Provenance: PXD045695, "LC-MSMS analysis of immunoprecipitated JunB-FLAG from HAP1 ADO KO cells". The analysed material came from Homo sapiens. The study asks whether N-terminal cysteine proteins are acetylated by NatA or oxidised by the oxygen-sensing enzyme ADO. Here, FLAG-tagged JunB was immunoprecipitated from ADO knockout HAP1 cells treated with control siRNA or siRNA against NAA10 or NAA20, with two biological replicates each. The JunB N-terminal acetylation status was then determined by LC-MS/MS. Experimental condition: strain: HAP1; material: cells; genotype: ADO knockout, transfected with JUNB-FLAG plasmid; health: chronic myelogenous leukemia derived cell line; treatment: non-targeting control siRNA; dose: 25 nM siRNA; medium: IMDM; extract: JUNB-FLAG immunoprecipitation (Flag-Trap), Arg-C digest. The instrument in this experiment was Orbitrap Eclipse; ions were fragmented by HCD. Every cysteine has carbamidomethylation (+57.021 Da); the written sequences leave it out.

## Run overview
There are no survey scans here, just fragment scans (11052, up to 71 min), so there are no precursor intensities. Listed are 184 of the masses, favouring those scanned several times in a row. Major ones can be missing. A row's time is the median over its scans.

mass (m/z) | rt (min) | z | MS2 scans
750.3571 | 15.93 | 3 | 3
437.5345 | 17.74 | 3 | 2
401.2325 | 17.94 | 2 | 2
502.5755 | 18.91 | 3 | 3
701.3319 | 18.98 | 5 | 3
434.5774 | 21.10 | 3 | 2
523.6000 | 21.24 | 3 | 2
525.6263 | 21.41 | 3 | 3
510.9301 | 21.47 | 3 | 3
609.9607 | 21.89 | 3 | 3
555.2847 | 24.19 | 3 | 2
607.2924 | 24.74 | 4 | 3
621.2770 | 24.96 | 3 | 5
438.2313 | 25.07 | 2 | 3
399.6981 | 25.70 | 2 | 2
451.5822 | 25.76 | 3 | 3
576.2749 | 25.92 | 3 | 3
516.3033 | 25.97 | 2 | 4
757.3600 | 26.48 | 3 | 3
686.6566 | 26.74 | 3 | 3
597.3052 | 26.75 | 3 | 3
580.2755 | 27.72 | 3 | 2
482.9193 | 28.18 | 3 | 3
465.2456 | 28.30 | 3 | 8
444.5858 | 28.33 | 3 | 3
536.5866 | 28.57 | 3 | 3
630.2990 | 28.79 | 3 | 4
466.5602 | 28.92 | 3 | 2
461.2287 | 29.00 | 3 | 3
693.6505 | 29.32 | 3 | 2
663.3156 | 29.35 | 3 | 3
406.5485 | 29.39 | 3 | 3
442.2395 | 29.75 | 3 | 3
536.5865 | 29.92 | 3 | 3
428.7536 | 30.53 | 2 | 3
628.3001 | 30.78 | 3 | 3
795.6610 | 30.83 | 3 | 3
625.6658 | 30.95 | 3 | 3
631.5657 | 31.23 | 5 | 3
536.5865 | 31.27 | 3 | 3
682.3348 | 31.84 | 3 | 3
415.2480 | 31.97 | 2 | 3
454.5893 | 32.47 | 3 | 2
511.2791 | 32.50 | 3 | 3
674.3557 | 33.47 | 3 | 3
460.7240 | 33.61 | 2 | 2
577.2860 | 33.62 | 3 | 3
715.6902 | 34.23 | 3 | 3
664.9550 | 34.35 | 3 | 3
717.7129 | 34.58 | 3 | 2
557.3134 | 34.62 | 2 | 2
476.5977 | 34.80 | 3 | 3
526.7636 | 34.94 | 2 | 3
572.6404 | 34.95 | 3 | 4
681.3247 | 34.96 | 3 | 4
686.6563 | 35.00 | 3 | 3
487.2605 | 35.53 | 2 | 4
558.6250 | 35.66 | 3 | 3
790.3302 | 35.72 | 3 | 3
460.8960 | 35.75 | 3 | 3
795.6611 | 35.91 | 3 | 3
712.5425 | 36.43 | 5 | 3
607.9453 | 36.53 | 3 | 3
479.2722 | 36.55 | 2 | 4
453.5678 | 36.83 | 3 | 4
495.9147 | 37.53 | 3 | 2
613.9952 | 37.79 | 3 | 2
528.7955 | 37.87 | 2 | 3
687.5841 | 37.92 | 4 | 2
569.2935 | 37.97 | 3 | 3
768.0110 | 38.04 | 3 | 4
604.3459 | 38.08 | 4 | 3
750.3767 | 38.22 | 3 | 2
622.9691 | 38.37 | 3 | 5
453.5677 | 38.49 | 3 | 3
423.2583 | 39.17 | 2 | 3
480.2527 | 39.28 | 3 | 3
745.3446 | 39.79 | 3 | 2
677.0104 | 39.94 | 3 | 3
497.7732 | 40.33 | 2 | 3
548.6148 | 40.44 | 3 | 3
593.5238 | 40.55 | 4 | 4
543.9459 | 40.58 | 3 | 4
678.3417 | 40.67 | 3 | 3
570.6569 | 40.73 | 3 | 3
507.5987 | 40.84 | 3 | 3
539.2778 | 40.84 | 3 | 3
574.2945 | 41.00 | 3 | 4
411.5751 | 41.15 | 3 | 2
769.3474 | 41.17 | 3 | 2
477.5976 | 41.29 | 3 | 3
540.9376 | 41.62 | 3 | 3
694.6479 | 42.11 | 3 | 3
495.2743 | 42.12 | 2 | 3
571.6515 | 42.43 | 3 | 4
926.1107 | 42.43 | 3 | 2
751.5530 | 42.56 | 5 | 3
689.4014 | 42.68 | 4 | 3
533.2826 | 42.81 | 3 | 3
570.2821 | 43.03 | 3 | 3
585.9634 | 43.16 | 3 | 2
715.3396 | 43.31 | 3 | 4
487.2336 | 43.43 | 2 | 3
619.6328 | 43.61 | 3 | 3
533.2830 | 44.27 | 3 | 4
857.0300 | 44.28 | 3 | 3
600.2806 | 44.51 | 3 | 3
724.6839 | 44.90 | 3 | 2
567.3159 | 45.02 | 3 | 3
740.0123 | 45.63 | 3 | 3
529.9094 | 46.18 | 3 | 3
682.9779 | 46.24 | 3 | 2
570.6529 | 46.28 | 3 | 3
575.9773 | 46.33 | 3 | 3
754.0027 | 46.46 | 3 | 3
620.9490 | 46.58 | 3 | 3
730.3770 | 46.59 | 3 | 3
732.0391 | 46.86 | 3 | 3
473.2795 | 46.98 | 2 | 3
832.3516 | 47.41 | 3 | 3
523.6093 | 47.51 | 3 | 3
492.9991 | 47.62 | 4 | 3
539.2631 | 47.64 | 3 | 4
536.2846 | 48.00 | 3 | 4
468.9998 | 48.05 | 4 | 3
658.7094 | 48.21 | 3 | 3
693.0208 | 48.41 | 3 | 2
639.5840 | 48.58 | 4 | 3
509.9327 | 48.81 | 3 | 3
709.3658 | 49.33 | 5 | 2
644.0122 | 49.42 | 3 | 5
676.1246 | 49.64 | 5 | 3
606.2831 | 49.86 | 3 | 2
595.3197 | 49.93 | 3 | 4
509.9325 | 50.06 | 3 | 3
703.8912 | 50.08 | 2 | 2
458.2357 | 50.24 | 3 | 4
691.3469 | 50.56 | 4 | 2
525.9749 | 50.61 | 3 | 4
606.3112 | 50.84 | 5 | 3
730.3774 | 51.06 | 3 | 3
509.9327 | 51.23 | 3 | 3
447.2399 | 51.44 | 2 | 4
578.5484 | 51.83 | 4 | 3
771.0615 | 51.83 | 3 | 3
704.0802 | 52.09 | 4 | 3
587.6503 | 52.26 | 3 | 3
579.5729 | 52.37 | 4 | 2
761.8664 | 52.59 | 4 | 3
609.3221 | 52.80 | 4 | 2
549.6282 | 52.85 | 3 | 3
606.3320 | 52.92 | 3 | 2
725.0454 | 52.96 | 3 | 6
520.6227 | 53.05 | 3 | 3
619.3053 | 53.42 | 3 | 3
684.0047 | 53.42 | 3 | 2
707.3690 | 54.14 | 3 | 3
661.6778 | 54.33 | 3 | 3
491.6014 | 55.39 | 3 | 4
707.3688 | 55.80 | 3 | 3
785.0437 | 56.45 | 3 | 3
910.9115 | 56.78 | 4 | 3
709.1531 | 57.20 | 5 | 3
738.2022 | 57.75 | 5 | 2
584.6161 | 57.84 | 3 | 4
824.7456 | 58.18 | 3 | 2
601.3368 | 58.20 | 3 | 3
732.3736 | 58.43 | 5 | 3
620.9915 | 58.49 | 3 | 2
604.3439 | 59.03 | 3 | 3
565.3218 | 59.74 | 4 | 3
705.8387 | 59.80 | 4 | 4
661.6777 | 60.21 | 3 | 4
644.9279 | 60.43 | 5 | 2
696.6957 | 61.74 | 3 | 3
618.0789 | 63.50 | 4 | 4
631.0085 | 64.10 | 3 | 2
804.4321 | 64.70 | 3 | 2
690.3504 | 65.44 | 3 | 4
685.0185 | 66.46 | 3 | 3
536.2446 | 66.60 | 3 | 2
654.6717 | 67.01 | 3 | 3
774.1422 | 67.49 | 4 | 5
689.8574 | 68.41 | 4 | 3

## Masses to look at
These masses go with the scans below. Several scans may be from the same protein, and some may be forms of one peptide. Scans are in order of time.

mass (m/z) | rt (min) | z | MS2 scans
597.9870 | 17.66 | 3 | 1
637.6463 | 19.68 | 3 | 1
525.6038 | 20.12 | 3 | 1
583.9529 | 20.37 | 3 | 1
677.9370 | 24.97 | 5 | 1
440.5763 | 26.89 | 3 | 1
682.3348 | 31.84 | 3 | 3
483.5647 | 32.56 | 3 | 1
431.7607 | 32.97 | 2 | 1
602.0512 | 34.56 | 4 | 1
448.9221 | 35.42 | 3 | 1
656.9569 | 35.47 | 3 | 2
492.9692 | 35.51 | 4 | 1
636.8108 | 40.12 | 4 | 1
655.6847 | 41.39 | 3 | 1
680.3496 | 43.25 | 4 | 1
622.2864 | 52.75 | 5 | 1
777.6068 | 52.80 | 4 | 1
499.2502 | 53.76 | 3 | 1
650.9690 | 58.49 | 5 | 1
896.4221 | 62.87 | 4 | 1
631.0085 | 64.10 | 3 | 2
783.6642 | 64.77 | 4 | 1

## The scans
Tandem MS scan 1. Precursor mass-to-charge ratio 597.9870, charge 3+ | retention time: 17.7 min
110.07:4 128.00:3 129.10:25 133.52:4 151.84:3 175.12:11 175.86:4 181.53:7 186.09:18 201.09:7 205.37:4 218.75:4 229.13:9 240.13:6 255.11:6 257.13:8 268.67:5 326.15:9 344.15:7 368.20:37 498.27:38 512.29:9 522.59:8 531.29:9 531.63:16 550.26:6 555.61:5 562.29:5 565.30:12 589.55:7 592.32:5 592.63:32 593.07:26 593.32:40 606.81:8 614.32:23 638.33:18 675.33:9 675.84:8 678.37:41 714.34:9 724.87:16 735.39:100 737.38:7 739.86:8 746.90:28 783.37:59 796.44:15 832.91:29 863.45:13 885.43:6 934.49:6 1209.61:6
What each peak is: {"y1+ +R": 175.12, "y7+": 885.43, "y10++ +VSR": 614.32, "y11++ +K": 678.37, "y12++ +H": 746.90, "y12+++": 498.27, "y13++ +V": 796.44, "y13+++": 531.29, "b2+ +AE": 201.09, "b5+ +VHK": 565.30, "parent-NH3+++": 592.32, "H immonium": 110.07, "y13+++ isotope": 531.63}
What it could be:
1. AEVHKVSRPENEQLR	0.90

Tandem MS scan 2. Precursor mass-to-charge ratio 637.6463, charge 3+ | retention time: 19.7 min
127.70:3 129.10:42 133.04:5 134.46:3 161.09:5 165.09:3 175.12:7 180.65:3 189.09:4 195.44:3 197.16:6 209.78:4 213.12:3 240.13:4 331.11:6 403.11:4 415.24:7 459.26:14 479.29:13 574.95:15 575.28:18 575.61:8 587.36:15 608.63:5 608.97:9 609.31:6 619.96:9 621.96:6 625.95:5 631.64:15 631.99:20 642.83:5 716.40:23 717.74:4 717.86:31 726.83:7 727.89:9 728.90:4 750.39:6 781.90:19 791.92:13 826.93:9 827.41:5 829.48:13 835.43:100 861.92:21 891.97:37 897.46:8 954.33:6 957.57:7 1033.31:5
What each peak is: {"y1+ +R": 175.12, "y4+ +GQV": 459.26, "y5+ +K": 587.36, "y6+ +E": 716.40, "y7+ +I": 829.48, "y7++": 415.24, "y8+ +K": 957.57, "y8++": 479.29, "y12++": 717.86, "y13++ +K": 781.90, "y14++ +C": 861.92, "y14+++": 574.95, "y15+++ +T": 608.63, "b2+ +ST": 189.09, "b8+": 954.33, "b12++": 726.83, "b3-H2O+": 331.11, "a2+": 161.09, "parent-H2O+++": 631.64, "C(cam) immonium": 133.04, "y14+++ isotope": 575.28, "y15+++ isotope": 608.97}
What it could be:
1. STCKGCMEKIEKGQVR	0.99

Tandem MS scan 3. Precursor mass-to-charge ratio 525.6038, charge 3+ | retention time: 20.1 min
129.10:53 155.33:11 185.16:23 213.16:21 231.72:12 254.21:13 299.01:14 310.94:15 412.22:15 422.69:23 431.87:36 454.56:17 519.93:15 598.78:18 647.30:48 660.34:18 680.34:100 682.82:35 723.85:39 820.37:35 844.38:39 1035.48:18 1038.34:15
What each peak is: {"y6+": 660.34, "y7+ +C": 820.37, "y9+ +SK": 1035.48, "y12++ +PNL": 680.34, "y13++ +S": 723.85, "parent-NH3+++": 519.93, "internal SPNL": 412.22}
What it could be:
1. KSPNLSKCGEELGR	0.90

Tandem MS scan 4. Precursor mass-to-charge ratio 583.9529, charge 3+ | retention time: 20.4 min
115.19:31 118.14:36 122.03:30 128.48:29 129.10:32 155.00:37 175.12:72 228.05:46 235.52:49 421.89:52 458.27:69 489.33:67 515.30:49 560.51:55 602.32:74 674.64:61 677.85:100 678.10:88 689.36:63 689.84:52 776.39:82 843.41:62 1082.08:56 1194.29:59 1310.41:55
What each peak is: {"y1+ +R": 175.12, "y4+ +PSV": 458.27, "y5+ +G": 515.30, "y6+ +S": 602.32, "y7+ +S": 689.36, "y8+ +S": 776.39, "b7+": 843.41}
What it could be:
1. LKQSQEEMSSSGPSVR	0.90

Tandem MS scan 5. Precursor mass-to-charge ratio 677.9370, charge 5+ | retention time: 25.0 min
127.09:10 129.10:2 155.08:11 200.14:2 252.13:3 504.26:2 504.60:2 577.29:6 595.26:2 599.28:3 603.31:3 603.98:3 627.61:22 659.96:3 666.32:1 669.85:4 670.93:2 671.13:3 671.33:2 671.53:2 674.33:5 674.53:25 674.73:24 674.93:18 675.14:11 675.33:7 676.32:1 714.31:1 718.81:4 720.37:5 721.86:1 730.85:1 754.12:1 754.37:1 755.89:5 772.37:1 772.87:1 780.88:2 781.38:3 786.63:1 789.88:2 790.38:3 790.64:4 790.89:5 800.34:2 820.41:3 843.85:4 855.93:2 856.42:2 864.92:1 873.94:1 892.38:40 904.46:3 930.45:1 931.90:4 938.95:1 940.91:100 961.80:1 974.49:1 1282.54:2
What each peak is: {"y7+": 772.37, "y10++ +PQR": 577.29, "y12++ +GK": 669.85, "y13++ +T": 720.37, "y14++ +A": 755.89, "y14+++": 504.26, "y15++ +E": 820.41, "y16++ +A": 855.93, "y17++ +P": 904.46, "y17+++": 603.31, "y26+++": 961.80, "b13++": 789.88, "b11-NH3++": 666.32, "b12-NH3++": 730.85, "b13-H2O++": 780.88, "b13-NH3++": 781.38, "b15-H2O++": 864.92, "a2+": 200.14, "parent-H2O^5": 674.33, "parent-NH3^5": 674.53, "y14+++ isotope": 504.60, "parent-NH3^5 isotope": 674.73, "parent-NH3^5 2nd isotope": 674.93, "parent-NH3^5 3rd isotope": 675.14, "b13++ isotope": 790.38, "b13++ 2nd isotope": 790.89}
What it could be:
1. QVFKSLCREEAETPAEATGKPQRDEAGPQR	0.90

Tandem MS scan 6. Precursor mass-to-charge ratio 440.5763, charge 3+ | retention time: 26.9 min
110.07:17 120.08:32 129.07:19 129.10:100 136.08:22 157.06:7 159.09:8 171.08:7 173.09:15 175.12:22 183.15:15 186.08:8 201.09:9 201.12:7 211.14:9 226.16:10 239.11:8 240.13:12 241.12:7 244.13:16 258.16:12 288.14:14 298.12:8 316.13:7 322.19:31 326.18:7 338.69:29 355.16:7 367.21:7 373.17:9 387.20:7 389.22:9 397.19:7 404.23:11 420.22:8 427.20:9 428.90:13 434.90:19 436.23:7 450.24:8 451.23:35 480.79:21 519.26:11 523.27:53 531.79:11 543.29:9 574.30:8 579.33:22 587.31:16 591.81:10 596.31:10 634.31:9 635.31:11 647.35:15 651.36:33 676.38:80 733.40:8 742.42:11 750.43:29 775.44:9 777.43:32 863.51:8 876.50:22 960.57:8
What each peak is: {"y1+ +R": 175.12, "y2+ +F": 322.19, "y3+ +E": 451.23, "y4+ +K": 579.33, "y5+ +P": 676.38, "y5++": 338.69, "y6+ +T": 777.43, "y6++": 389.22, "y7+ +V": 876.50, "y8++ +W": 531.79, "y9++ +E": 596.31, "b4+": 543.29, "y9-H2O++": 587.31, "b2-H2O+": 240.13, "b2-NH3+": 241.12, "b3-NH3+": 427.20, "parent-NH3+++": 434.90, "internal VT": 201.12, "internal PK": 226.16, "internal EW-CO": 288.14, "internal EW-H2O": 298.12, "internal EW": 316.13, "internal WVT": 387.20, "F immonium": 120.08, "W immonium": 159.09}
What it could be:
1. KEWVTPKEFR	0.99

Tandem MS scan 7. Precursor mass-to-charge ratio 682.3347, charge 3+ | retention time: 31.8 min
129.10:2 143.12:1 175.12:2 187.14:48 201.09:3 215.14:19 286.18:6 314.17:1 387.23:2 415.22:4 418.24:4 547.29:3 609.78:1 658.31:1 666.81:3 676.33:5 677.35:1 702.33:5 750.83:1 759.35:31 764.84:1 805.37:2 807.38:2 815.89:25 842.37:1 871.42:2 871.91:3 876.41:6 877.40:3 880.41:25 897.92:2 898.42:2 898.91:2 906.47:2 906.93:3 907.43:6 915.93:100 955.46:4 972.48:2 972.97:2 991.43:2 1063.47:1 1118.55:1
What each peak is: {"y1+ +R": 175.12, "y4+ +AAT": 418.24, "y5+ +E": 547.29, "y6+ +E": 676.33, "y7+ +E": 805.37, "y8+ +A": 876.41, "y9+ +D": 991.43, "y11++ +RA": 609.78, "y12++ +N": 666.81, "y13++ +A": 702.33, "y14++ +N": 759.35, "y15++ +I": 815.89, "y16++ +E": 880.41, "y17++ +A": 915.93, "y18++ +L": 972.48, "b2+ +TL": 215.14, "b3+ +A": 286.18, "b4+ +E": 415.22, "y6-H2O+": 658.31, "y14-NH3++": 750.83, "y15-NH3++": 807.38, "y16-H2O++": 871.42, "y16-NH3++": 871.91, "y17-H2O++": 906.93, "y17-NH3++": 907.43, "a2+": 187.14, "a4+": 387.23, "internal AE": 201.09, "internal LAE": 314.17}
What it could be:
1. TLAEINANRADAEEEAATR	0.99

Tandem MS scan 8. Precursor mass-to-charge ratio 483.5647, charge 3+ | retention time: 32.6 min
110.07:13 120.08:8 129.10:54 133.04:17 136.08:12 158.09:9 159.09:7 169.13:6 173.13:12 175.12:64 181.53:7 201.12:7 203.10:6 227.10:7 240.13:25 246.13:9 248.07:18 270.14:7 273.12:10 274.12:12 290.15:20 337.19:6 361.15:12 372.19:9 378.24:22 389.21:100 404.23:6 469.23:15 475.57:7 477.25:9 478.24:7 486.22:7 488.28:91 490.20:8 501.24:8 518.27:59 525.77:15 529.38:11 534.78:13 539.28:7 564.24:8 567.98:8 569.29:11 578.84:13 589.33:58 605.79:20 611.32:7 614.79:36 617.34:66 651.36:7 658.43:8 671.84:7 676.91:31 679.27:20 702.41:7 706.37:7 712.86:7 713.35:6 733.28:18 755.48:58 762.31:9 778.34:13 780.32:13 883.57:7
What each peak is: {"y1+ +R": 175.12, "y3+ +QT": 404.23, "y4+ +N": 518.27, "y5+ +V": 617.34, "b2+ +SC": 248.07, "b3+ +I": 361.15, "b4+ +E": 490.20, "b6+ +QD": 733.28, "y1-NH3+": 158.09, "y4-NH3+": 501.24, "internal IEQD": 486.22, "C(cam) immonium": 133.04}
What it could be:
1. SCIEQDVVNQTR	0.99

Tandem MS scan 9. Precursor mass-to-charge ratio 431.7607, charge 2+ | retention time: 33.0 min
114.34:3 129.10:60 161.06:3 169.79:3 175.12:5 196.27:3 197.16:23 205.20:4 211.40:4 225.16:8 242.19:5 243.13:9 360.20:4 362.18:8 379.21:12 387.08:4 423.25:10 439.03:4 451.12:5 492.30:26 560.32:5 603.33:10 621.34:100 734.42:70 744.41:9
What each peak is: {"y1+ +R": 175.12, "y3+ +FG": 379.21, "y4+ +L": 492.30, "y5+ +E": 621.34, "y6+ +I": 734.42, "b2+ +KI": 242.19, "y3-NH3+": 362.18, "y5-H2O+": 603.33, "b2-NH3+": 225.16, "parent-NH3++": 423.25, "internal IE": 243.13}
What it could be:
1. KIELFGR	0.99

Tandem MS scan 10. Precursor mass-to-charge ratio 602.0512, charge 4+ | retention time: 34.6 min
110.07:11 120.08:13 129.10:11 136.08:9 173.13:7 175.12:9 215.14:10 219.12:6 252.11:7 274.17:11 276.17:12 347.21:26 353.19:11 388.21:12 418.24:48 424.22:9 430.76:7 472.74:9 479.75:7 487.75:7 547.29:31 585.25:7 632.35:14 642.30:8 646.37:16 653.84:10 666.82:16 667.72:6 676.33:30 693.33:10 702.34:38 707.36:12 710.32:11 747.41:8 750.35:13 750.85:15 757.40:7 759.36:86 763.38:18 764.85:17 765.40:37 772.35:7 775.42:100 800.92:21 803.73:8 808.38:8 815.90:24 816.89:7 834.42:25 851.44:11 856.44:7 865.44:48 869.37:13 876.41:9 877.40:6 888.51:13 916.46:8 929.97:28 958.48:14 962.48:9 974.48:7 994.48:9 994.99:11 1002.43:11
Against scan 7, the neutral mass is about 360.19 Da heavier. The peaks in common include that scan's y4+, y5+, y6+, y8+, y12++, y13++, y14++ and y15++. Shifted by that mass: scan 7's b3+ to 646.37 (b6+ here), b4+ to 775.42 (b7+ here).
What each peak is: {"y1+ +R": 175.12, "y2+ +T": 276.17, "y3+ +A": 347.21, "y4+ +A": 418.24, "y5+ +E": 547.29, "y6+ +E": 676.33, "y8+ +AE": 876.41, "y12++": 666.82, "y13++ +A": 702.34, "y14++ +N": 759.36, "y15++ +I": 815.90, "b6+": 646.37, "b7+ +E": 775.42, "b7++": 388.21, "b8+ +I": 888.51, "b14++": 765.40, "b15++ +A": 800.92, "b16++ +E": 865.44, "b17++ +E": 929.97, "y13-H2O++": 693.33, "y14-H2O++": 750.35, "y14-NH3++": 750.85, "b16-H2O++": 856.44, "internal TL": 215.14, "F immonium": 120.08}
What it could be:
1. FGRTLAEINANRADAEEEAATR	0.99

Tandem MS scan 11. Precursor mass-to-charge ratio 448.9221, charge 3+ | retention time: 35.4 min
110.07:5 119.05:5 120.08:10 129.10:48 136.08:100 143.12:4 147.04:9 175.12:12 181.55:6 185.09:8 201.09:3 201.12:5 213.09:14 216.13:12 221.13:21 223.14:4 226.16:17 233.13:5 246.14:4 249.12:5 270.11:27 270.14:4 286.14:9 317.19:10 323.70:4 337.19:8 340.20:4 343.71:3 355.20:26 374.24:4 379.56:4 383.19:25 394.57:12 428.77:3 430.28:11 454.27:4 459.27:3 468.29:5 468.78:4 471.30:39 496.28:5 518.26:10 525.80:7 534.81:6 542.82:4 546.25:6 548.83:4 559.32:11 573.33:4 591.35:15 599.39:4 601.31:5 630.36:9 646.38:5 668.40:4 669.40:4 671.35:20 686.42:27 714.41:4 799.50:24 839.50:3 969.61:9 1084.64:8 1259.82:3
What each peak is: {"y2+ +NL": 246.14, "y3+ +K": 374.24, "y4+ +P": 471.30, "y5+ +K": 599.39, "y6+ +S": 686.42, "y7+ +I": 799.50, "y9+ +GI": 969.61, "y10+ +D": 1084.64, "y10++": 542.82, "y11++ +P": 591.35, "y11+++": 394.57, "b5+": 546.25, "y4-NH3+": 454.27, "y6-H2O+": 668.40, "y6-NH3+": 669.40, "a2+": 233.13, "a5+": 518.26, "internal PDG": 270.11, "internal DGI": 286.14, "internal PKN": 340.20, "internal PDGI": 383.19, "internal PDGII": 496.28, "Y immonium": 136.08}
What it could be:
1. YPDGIISKPKNL	0.99

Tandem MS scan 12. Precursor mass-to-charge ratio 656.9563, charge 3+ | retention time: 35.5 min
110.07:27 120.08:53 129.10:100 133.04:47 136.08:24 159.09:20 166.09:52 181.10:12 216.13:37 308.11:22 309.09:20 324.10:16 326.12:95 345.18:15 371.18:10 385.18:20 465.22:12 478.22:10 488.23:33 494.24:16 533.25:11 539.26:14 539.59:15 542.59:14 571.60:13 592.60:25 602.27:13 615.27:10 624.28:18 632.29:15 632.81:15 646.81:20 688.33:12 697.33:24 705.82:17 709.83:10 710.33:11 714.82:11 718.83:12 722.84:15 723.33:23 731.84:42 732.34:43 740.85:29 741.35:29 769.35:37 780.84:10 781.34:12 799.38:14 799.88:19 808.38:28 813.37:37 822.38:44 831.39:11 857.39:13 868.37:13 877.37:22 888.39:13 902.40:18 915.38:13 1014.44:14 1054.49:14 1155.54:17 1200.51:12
What each peak is: {"y1+ +F": 166.09, "y2+ +C": 326.12, "y7+": 915.38, "y8+ +V": 1014.44, "y9+ +W": 1200.51, "y14++": 877.37, "b2+ +SK": 216.13, "b3+ +E": 345.18, "b6+ +ESA": 632.29, "b7+ +H": 769.35, "b7++": 385.18, "b8++ +W": 478.22, "b9+ +V": 1054.49, "b10+ +T": 1155.54, "b11++ +H": 646.81, "b12++ +T": 697.33, "b13++ +S": 740.85, "b14++ +Y": 822.38, "b15++ +C": 902.40, "y2-H2O+": 308.11, "y14-H2O++": 868.37, "b12-H2O++": 688.33, "b13-H2O++": 731.84, "b14-H2O++": 813.37, "a7+": 741.35, "internal YC": 324.10, "H immonium": 110.07, "F immonium": 120.08, "C(cam) immonium": 133.04, "Y immonium": 136.08, "W immonium": 159.09, "b13-H2O++ isotope": 732.34}
What it could be:
1. SKEESAHWVTHTSYCF	0.99

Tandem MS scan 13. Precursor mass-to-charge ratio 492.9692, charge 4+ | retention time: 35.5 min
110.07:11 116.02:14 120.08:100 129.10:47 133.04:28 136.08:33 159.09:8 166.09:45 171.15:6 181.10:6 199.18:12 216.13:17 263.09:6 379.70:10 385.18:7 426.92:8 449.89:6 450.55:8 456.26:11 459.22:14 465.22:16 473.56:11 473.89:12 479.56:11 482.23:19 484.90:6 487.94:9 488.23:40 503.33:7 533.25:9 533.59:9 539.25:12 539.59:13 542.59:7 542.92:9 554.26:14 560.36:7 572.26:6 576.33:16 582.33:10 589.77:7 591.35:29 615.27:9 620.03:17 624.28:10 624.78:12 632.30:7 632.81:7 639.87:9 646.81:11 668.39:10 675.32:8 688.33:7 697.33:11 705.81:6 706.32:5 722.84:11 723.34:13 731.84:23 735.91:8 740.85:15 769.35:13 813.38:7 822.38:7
Same neutral mass as scan 12, at another charge and at about the same time. Shared peaks include scan 12's b2+, b7+, b7++, b11++, b12++, b13++, b14++ and y1+.
What each peak is: {"y1+ +F": 166.09, "b2+ +SK": 216.13, "b7+": 769.35, "b7++": 385.18, "b11++": 646.81, "b12++ +T": 697.33, "b12+++": 465.22, "b13++ +S": 740.85, "b14++ +Y": 822.38, "b6-NH3+": 615.27, "b12-H2O++": 688.33, "b13-H2O++": 731.84, "b14-H2O++": 813.38, "H immonium": 110.07, "F immonium": 120.08, "C(cam) immonium": 133.04, "Y immonium": 136.08, "W immonium": 159.09}
What it could be:
1. SKEESAHWVTHTSYCF	0.90

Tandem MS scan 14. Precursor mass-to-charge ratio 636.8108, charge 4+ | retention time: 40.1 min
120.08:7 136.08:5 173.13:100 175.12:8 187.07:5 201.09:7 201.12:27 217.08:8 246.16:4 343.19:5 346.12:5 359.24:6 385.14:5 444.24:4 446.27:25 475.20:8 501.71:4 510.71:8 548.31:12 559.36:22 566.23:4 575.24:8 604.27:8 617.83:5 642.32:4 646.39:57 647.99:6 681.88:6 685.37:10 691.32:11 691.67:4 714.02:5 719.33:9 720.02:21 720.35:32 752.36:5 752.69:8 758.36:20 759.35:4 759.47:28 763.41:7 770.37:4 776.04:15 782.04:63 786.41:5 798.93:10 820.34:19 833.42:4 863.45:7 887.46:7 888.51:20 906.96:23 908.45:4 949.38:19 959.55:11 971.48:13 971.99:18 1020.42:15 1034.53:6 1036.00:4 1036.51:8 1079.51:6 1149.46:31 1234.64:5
What each peak is: {"y1+ +R": 175.12, "y5+": 548.31, "y6+ +H": 685.37, "y6++": 343.19, "y7+ +T": 786.41, "y8+ +T": 887.46, "y8++": 444.24, "y9+ +F": 1034.53, "y11+ +SL": 1234.64, "y11++": 617.83, "y12++ +K": 681.88, "y13++ +Y": 763.41, "y14++ +A": 798.93, "y15++ +E": 863.45, "y16++ +S": 906.96, "y17++ +E": 971.48, "y17+++": 647.99, "y18++ +E": 1036.00, "y19++ +S": 1079.51, "y19+++": 720.02, "y20+++ +D": 758.36, "y21+++ +A": 782.04, "b2+ +SI": 201.12, "a2+": 173.13, "internal AD": 187.07, "internal EA": 201.09, "internal SE": 217.08, "internal SEE": 346.12, "F immonium": 120.08, "Y immonium": 136.08, "y19+++ isotope": 720.35, "y17++ isotope": 971.99, "y18++ isotope": 1036.51}
What it could be:
1. SIADSEESEAYKSLFTTHSSAKR	0.99

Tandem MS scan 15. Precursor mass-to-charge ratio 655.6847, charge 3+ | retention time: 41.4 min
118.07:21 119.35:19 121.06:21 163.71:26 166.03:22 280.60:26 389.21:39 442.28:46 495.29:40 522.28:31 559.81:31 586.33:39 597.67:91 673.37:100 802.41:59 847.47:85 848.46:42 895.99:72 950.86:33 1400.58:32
What each peak is: {"y4+": 442.28, "y6+ +SG": 586.33, "y7+ +S": 673.37, "y8+ +E": 802.41, "y16++": 847.47, "y17++ +P": 895.99, "y17+++": 597.67}
What it could be:
1. SSPPLRTPDVLESSGPAVR	0.90

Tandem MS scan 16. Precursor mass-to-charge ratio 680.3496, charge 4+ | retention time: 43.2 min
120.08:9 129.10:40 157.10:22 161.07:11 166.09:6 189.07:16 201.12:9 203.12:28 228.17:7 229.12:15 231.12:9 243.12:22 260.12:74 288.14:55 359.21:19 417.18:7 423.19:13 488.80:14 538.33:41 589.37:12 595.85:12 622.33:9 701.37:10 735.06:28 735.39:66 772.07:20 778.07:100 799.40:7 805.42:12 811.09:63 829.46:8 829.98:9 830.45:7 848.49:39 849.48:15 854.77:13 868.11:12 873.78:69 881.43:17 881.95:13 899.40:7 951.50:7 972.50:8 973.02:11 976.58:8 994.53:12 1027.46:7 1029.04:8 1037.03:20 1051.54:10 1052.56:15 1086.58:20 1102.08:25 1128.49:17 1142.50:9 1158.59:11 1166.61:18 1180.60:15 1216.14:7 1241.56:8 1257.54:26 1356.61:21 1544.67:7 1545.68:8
What each peak is: {"y3+ +PSG": 260.12, "y4+ +Y": 423.19, "y6+ +KA": 622.33, "y8+ +II": 848.49, "y9+ +K": 976.58, "y9++": 488.80, "y10++ +V": 538.33, "y11++ +D": 595.85, "y15++": 829.46, "y18++ +SQD": 994.53, "y19++ +N": 1051.54, "y19+++": 701.37, "y20++ +T": 1102.08, "y20+++": 735.06, "y21++ +E": 1166.61, "y21+++": 778.07, "y22++ +V": 1216.14, "y22+++": 811.09, "y23+++ +M": 854.77, "y24+++ +G": 873.78, "b2+ +VG": 157.10, "b3+ +M": 288.14, "a2+": 129.10, "internal GM-CO": 161.07, "internal GM": 189.07, "internal VE-CO": 201.12, "internal MV-CO": 203.12, "internal VK": 228.17, "internal VE": 229.12, "internal MV": 231.12, "internal GMVE": 417.18, "y20+++ isotope": 735.39}
What it could be:
1. VGMVETNSQDRPVDDVKIIKAYPSG	0.99

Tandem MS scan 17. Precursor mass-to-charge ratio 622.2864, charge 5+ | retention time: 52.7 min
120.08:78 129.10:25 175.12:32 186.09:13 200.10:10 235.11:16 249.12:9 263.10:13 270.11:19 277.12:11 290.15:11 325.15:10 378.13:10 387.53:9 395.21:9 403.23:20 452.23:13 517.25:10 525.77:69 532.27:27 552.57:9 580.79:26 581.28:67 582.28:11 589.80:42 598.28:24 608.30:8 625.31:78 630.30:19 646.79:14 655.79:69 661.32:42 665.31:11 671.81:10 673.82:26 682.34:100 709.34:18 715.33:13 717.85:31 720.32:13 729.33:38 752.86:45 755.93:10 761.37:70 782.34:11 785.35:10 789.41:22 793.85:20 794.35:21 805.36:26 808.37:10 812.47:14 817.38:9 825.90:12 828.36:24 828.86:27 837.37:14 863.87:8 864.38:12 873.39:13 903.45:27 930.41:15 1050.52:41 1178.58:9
What each peak is: {"y1+ +R": 175.12, "y2+ +D": 290.15, "y3+ +I": 403.23, "y4+ +E": 532.27, "y5+ +E": 661.32, "y6+ +K": 789.41, "y6++": 395.21, "y7+ +N": 903.45, "y7++": 452.23, "y8+ +F": 1050.52, "y8++": 525.77, "y9+ +Q": 1178.58, "y9++": 589.80, "y10++ +A": 625.31, "y11++ +N": 682.34, "y12++ +A": 717.85, "y13++ +S": 761.37, "y14++ +E": 825.90, "b3+ +DGP": 270.11, "b7+": 805.36, "b10++ +KDF": 598.28, "b11++ +D": 655.79, "b12++ +F": 729.33, "b13++ +E": 793.85, "b14++ +S": 837.37, "y8-NH3++": 517.25, "y9-H2O++": 580.79, "y9-NH3++": 581.28, "y11-NH3++": 673.82, "y12-NH3++": 709.34, "y13-NH3++": 752.86, "y14-NH3++": 817.38, "b11-H2O++": 646.79, "b12-H2O++": 720.32, "b14-H2O++": 828.36, "b15-H2O++": 863.87, "internal AN": 186.09, "internal AQ": 200.10, "internal DF-CO": 235.11, "internal FE-CO": 249.12, "internal DF": 263.10, "internal FE": 277.12, "internal DFD": 378.13, "F immonium": 120.08, "b13++ isotope": 794.35, "b14-H2O++ isotope": 828.86, "b15-H2O++ isotope": 864.38}
What it could be:
1. DGPMKFEKDFDFESANAQFNKEEIDR	0.99

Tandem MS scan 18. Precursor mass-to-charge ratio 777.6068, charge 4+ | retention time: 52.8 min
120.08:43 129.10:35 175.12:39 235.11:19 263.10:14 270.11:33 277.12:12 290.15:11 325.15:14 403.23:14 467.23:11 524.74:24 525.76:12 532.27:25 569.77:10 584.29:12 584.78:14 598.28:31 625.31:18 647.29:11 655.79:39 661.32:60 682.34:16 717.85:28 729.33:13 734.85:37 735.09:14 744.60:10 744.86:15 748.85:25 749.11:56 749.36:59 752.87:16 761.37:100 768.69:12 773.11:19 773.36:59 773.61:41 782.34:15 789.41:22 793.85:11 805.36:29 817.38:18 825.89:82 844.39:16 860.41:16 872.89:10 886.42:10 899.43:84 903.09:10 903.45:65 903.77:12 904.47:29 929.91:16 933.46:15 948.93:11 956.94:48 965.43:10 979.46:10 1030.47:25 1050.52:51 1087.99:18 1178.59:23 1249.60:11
The same neutral mass as scan 17, in a different charge state and at about the same time. Recurring here: scan 17's y8+, y8++, y9+, y10++, y11++, y12++, y13++ and y14++.
What each peak is: {"y1+ +R": 175.12, "y2+ +D": 290.15, "y3+ +I": 403.23, "y4+ +E": 532.27, "y5+ +E": 661.32, "y6+ +K": 789.41, "y7+ +N": 903.45, "y8+ +F": 1050.52, "y8++": 525.76, "y9+ +Q": 1178.59, "y10+ +A": 1249.60, "y10++": 625.31, "y11++ +N": 682.34, "y12++ +A": 717.85, "y13++ +S": 761.37, "y14++ +E": 825.89, "y15++ +F": 899.43, "y16++ +D": 956.94, "y17++ +F": 1030.47, "y18++ +D": 1087.99, "y21+++ +FEK": 860.41, "y22+++ +K": 903.09, "y25++++ +GPM": 748.85, "b3+ +DGP": 270.11, "b7+": 805.36, "b8+ +K": 933.46, "b8++": 467.23, "b9++ +D": 524.74, "b10++ +F": 598.28, "b11++ +D": 655.79, "b12++ +F": 729.33, "b13++ +E": 793.85, "b15++ +SA": 872.89, "b16++ +N": 929.91, "b17++ +A": 965.43, "y7-NH3+": 886.42, "y13-NH3++": 752.87, "y14-NH3++": 817.38, "b11-NH3++": 647.29, "parent-H2O++++": 773.11, "parent-NH3++++": 773.36, "internal DF-CO": 235.11, "internal DF": 263.10, "internal FE": 277.12, "F immonium": 120.08, "y25++++ isotope": 749.11, "y25++++ 2nd isotope": 749.36, "parent-NH3++++ isotope": 773.61}
What it could be:
1. DGPMKFEKDFDFESANAQFNKEEIDR	0.99

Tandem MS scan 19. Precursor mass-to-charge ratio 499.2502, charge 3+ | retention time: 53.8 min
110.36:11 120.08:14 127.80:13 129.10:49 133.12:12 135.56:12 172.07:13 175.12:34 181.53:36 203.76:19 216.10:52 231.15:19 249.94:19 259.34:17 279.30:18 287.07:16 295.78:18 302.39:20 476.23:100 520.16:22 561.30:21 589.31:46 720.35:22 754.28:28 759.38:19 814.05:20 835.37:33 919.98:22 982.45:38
What each peak is: {"y1+ +R": 175.12, "y3+ +WD": 476.23, "y4+ +I": 589.31, "y5+ +M": 720.35, "y6+ +D": 835.37, "y7+ +F": 982.45, "b2+ +TN": 216.10, "F immonium": 120.08}
What it could be:
1. TNIGKFDMIWDR	0.99

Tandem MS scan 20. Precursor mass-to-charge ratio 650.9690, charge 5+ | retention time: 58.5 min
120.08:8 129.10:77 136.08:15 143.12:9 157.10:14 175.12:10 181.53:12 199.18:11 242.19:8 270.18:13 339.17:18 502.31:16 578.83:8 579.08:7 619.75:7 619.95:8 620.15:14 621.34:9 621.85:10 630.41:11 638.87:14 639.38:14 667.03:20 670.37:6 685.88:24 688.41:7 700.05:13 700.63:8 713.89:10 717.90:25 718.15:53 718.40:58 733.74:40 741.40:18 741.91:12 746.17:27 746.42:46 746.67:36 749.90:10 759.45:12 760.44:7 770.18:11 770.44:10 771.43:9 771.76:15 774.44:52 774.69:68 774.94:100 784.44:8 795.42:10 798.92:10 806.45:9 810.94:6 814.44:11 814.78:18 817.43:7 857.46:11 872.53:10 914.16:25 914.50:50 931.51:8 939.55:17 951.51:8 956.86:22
What each peak is: no assignments
What it could be: unassigned

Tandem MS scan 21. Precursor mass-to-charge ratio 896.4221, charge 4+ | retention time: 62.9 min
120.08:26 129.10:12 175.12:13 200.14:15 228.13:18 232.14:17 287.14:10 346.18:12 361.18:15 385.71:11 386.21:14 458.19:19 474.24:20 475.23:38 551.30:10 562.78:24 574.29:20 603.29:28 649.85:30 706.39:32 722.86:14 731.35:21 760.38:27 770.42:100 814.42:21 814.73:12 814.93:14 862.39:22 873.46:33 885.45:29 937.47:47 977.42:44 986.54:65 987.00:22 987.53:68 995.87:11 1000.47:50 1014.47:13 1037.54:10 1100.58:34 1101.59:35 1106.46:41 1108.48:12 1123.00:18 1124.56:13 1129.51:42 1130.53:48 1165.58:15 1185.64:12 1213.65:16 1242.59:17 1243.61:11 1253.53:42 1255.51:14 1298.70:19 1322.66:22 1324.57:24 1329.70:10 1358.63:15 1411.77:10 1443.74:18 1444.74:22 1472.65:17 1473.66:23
What each peak is: {"y1+ +R": 175.12, "y2+ +G": 232.14, "y3+ +N": 346.18, "y4+ +Q": 474.24, "y5+ +E": 603.29, "y6+ +Q": 731.35, "y7+ +M": 862.39, "y8+ +D": 977.42, "y9+ +E": 1106.46, "y10+ +F": 1253.53, "y11+ +A": 1324.57, "b12+": 1298.70, "b12++": 649.85, "b13+ +L": 1411.77, "b13++": 706.39, "b15++ +SE": 814.42, "b17++ +MD": 937.47, "b18++ +V": 987.00, "b19++ +T": 1037.54, "b22++ +GQA": 1165.58, "internal TGQ": 287.14, "F immonium": 120.08}
What it could be:
1. KLGATKQEEEALLSEMDVTGQAFEDMQEQNGR	0.99

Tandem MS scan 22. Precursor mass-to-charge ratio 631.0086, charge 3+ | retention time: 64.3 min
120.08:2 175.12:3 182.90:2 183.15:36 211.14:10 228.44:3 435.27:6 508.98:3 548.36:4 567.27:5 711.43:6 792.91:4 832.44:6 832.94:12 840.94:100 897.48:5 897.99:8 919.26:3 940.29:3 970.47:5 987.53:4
What each peak is: {"y1+ +R": 175.12, "y3+ +IF": 435.27, "y4+ +I": 548.36, "y5+ +Y": 711.43, "y7+ +FE": 987.53, "y13++": 840.94, "y14++ +I": 897.48, "b2+ +PI": 211.14, "y13-NH3++": 832.44, "a2+": 183.15, "F immonium": 120.08, "y13-NH3++ isotope": 832.94, "y14++ isotope": 897.99}
What it could be:
1. PIPPRDEVFEYIIFR	0.99

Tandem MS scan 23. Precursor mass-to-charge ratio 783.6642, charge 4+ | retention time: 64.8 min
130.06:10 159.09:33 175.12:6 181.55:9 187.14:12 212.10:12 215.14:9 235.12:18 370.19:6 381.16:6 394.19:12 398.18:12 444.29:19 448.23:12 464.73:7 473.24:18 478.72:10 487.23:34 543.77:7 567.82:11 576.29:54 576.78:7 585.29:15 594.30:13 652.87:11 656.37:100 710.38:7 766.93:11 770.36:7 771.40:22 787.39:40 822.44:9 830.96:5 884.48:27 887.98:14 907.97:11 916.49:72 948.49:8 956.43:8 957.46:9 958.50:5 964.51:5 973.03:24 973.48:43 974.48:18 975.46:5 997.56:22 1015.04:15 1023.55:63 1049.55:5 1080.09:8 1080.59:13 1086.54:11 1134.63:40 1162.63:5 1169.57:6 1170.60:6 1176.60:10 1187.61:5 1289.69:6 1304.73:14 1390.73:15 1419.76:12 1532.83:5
What each peak is: {"y1+ +R": 175.12, "y4+ +VVA": 444.29, "y6+ +PD": 656.37, "y7+ +D": 771.40, "y8+ +L": 884.48, "y9+ +L": 997.56, "y10+ +H": 1134.63, "y10++": 567.82, "y12+ +GI": 1304.73, "y12++": 652.87, "y13+ +D": 1419.76, "y13++": 710.38, "y14+ +L": 1532.83, "y14++": 766.93, "y15++ +Q": 830.96, "y16++ +N": 887.98, "y17++ +G": 916.49, "y18++ +L": 973.03, "y19++ +T": 1023.55, "y20++ +I": 1080.09, "b2+ +PH": 235.12, "b4+ +NV": 448.23, "b5+ +Q": 576.29, "b7+ +PN": 787.39, "b7++": 394.19, "b8++ +W": 487.23, "b9+ +I": 1086.54, "b9++": 543.77, "b10++ +T": 594.30, "y15-NH3++": 822.44, "y17-NH3++": 907.97, "y18-NH3++": 964.51, "y19-NH3++": 1015.04, "b7-NH3+": 770.36, "b8-NH3+": 956.43, "b8-NH3++": 478.72, "b10-H2O+": 1169.57, "b10-H2O++": 585.29, "internal IT-CO": 187.14, "internal PN": 212.10, "internal IT": 215.14, "internal PNW": 398.18, "W immonium": 159.09, "y20++ isotope": 1080.59}
What it could be:
1. PHNVQPNWITLGNQLDGIHLLDPDVVAR	0.99

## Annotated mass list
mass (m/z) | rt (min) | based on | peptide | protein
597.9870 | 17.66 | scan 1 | AEVHKVSRPENEQLR | LSM14A
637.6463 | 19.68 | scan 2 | STCKGCMEKIEKGQVR | PARP1
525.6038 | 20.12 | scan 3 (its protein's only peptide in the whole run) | KSPNLSKCGEELGR | PSMD8 (rests on one peptide)
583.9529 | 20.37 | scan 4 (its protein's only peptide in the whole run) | LKQSQEEMSSSGPSVR | NEK4 (rests on one peptide)
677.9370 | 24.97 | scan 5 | QVFKSLCREEAETPAEATGKPQRDEAGPQR | KRI1
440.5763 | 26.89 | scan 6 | KEWVTPKEFR | PARP1
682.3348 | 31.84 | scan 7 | TLAEINANRADAEEEAATR | DYNC1I2
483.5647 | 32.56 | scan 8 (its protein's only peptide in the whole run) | SCIEQDVVNQTR | GTSF1 (rests on one peptide)
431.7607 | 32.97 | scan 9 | KIELFGR | METTL3
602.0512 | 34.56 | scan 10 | FGRTLAEINANRADAEEEAATR | DYNC1I2
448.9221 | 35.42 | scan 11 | YPDGIISKPKNL | METTL3
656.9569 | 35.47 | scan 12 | SKEESAHWVTHTSYCF | RTF2
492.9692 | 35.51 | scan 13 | SKEESAHWVTHTSYCF | RTF2
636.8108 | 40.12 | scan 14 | SIADSEESEAYKSLFTTHSSAKR | RTF2
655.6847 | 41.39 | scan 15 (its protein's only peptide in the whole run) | SSPPLRTPDVLESSGPAVR | RPS6KA4 (rests on one peptide)
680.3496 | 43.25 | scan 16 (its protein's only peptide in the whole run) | VGMVETNSQDRPVDDVKIIKAYPSG | PPIL1 (rests on one peptide)
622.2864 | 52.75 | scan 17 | DGPMKFEKDFDFESANAQFNKEEIDR | LSM14A
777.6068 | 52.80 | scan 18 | DGPMKFEKDFDFESANAQFNKEEIDR | LSM14A
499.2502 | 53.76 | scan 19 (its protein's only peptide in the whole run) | TNIGKFDMIWDR | TPMT (rests on one peptide)
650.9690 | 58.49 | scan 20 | not assigned | -
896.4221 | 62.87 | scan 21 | KLGATKQEEEALLSEMDVTGQAFEDMQEQNGR | RNF40
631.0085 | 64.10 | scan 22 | PIPPRDEVFEYIIFR | LSM14A
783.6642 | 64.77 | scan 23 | PHNVQPNWITLGNQLDGIHLLDPDVVAR | METTL3

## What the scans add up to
- Scans 1, 17, 18 and 22: 3 peptides of Protein LSM14 homolog A (LSM14A, Q8ND56). These scans cover residues 54-68, 239-253 and 287-312 of its 463 residues.
- Scans 2 and 6: 2 peptides of Poly [ADP-ribose] polymerase 1 (PARP1, P09874). These scans cover residues 123-138 and 331-340 of its 1014 residues.
- Scans 7 and 10: 2 peptides of Cytoplasmic dynein 1 intermediate chain 2 (DYNC1I2, Q13409). These scans cover residues 614-635 of its 638 residues.
- Scans 9, 11 and 23: 3 peptides of N(6)-adenosine-methyltransferase catalytic subunit METTL3 (METTL3, Q86U44). These scans cover residues 530-564 and 569-580 of its 580 residues.
- Scans 12, 13 and 14: 2 peptides of Replication termination factor 2 (RTF2, Q9BY42). These scans cover residues 268-306 of its 306 residues.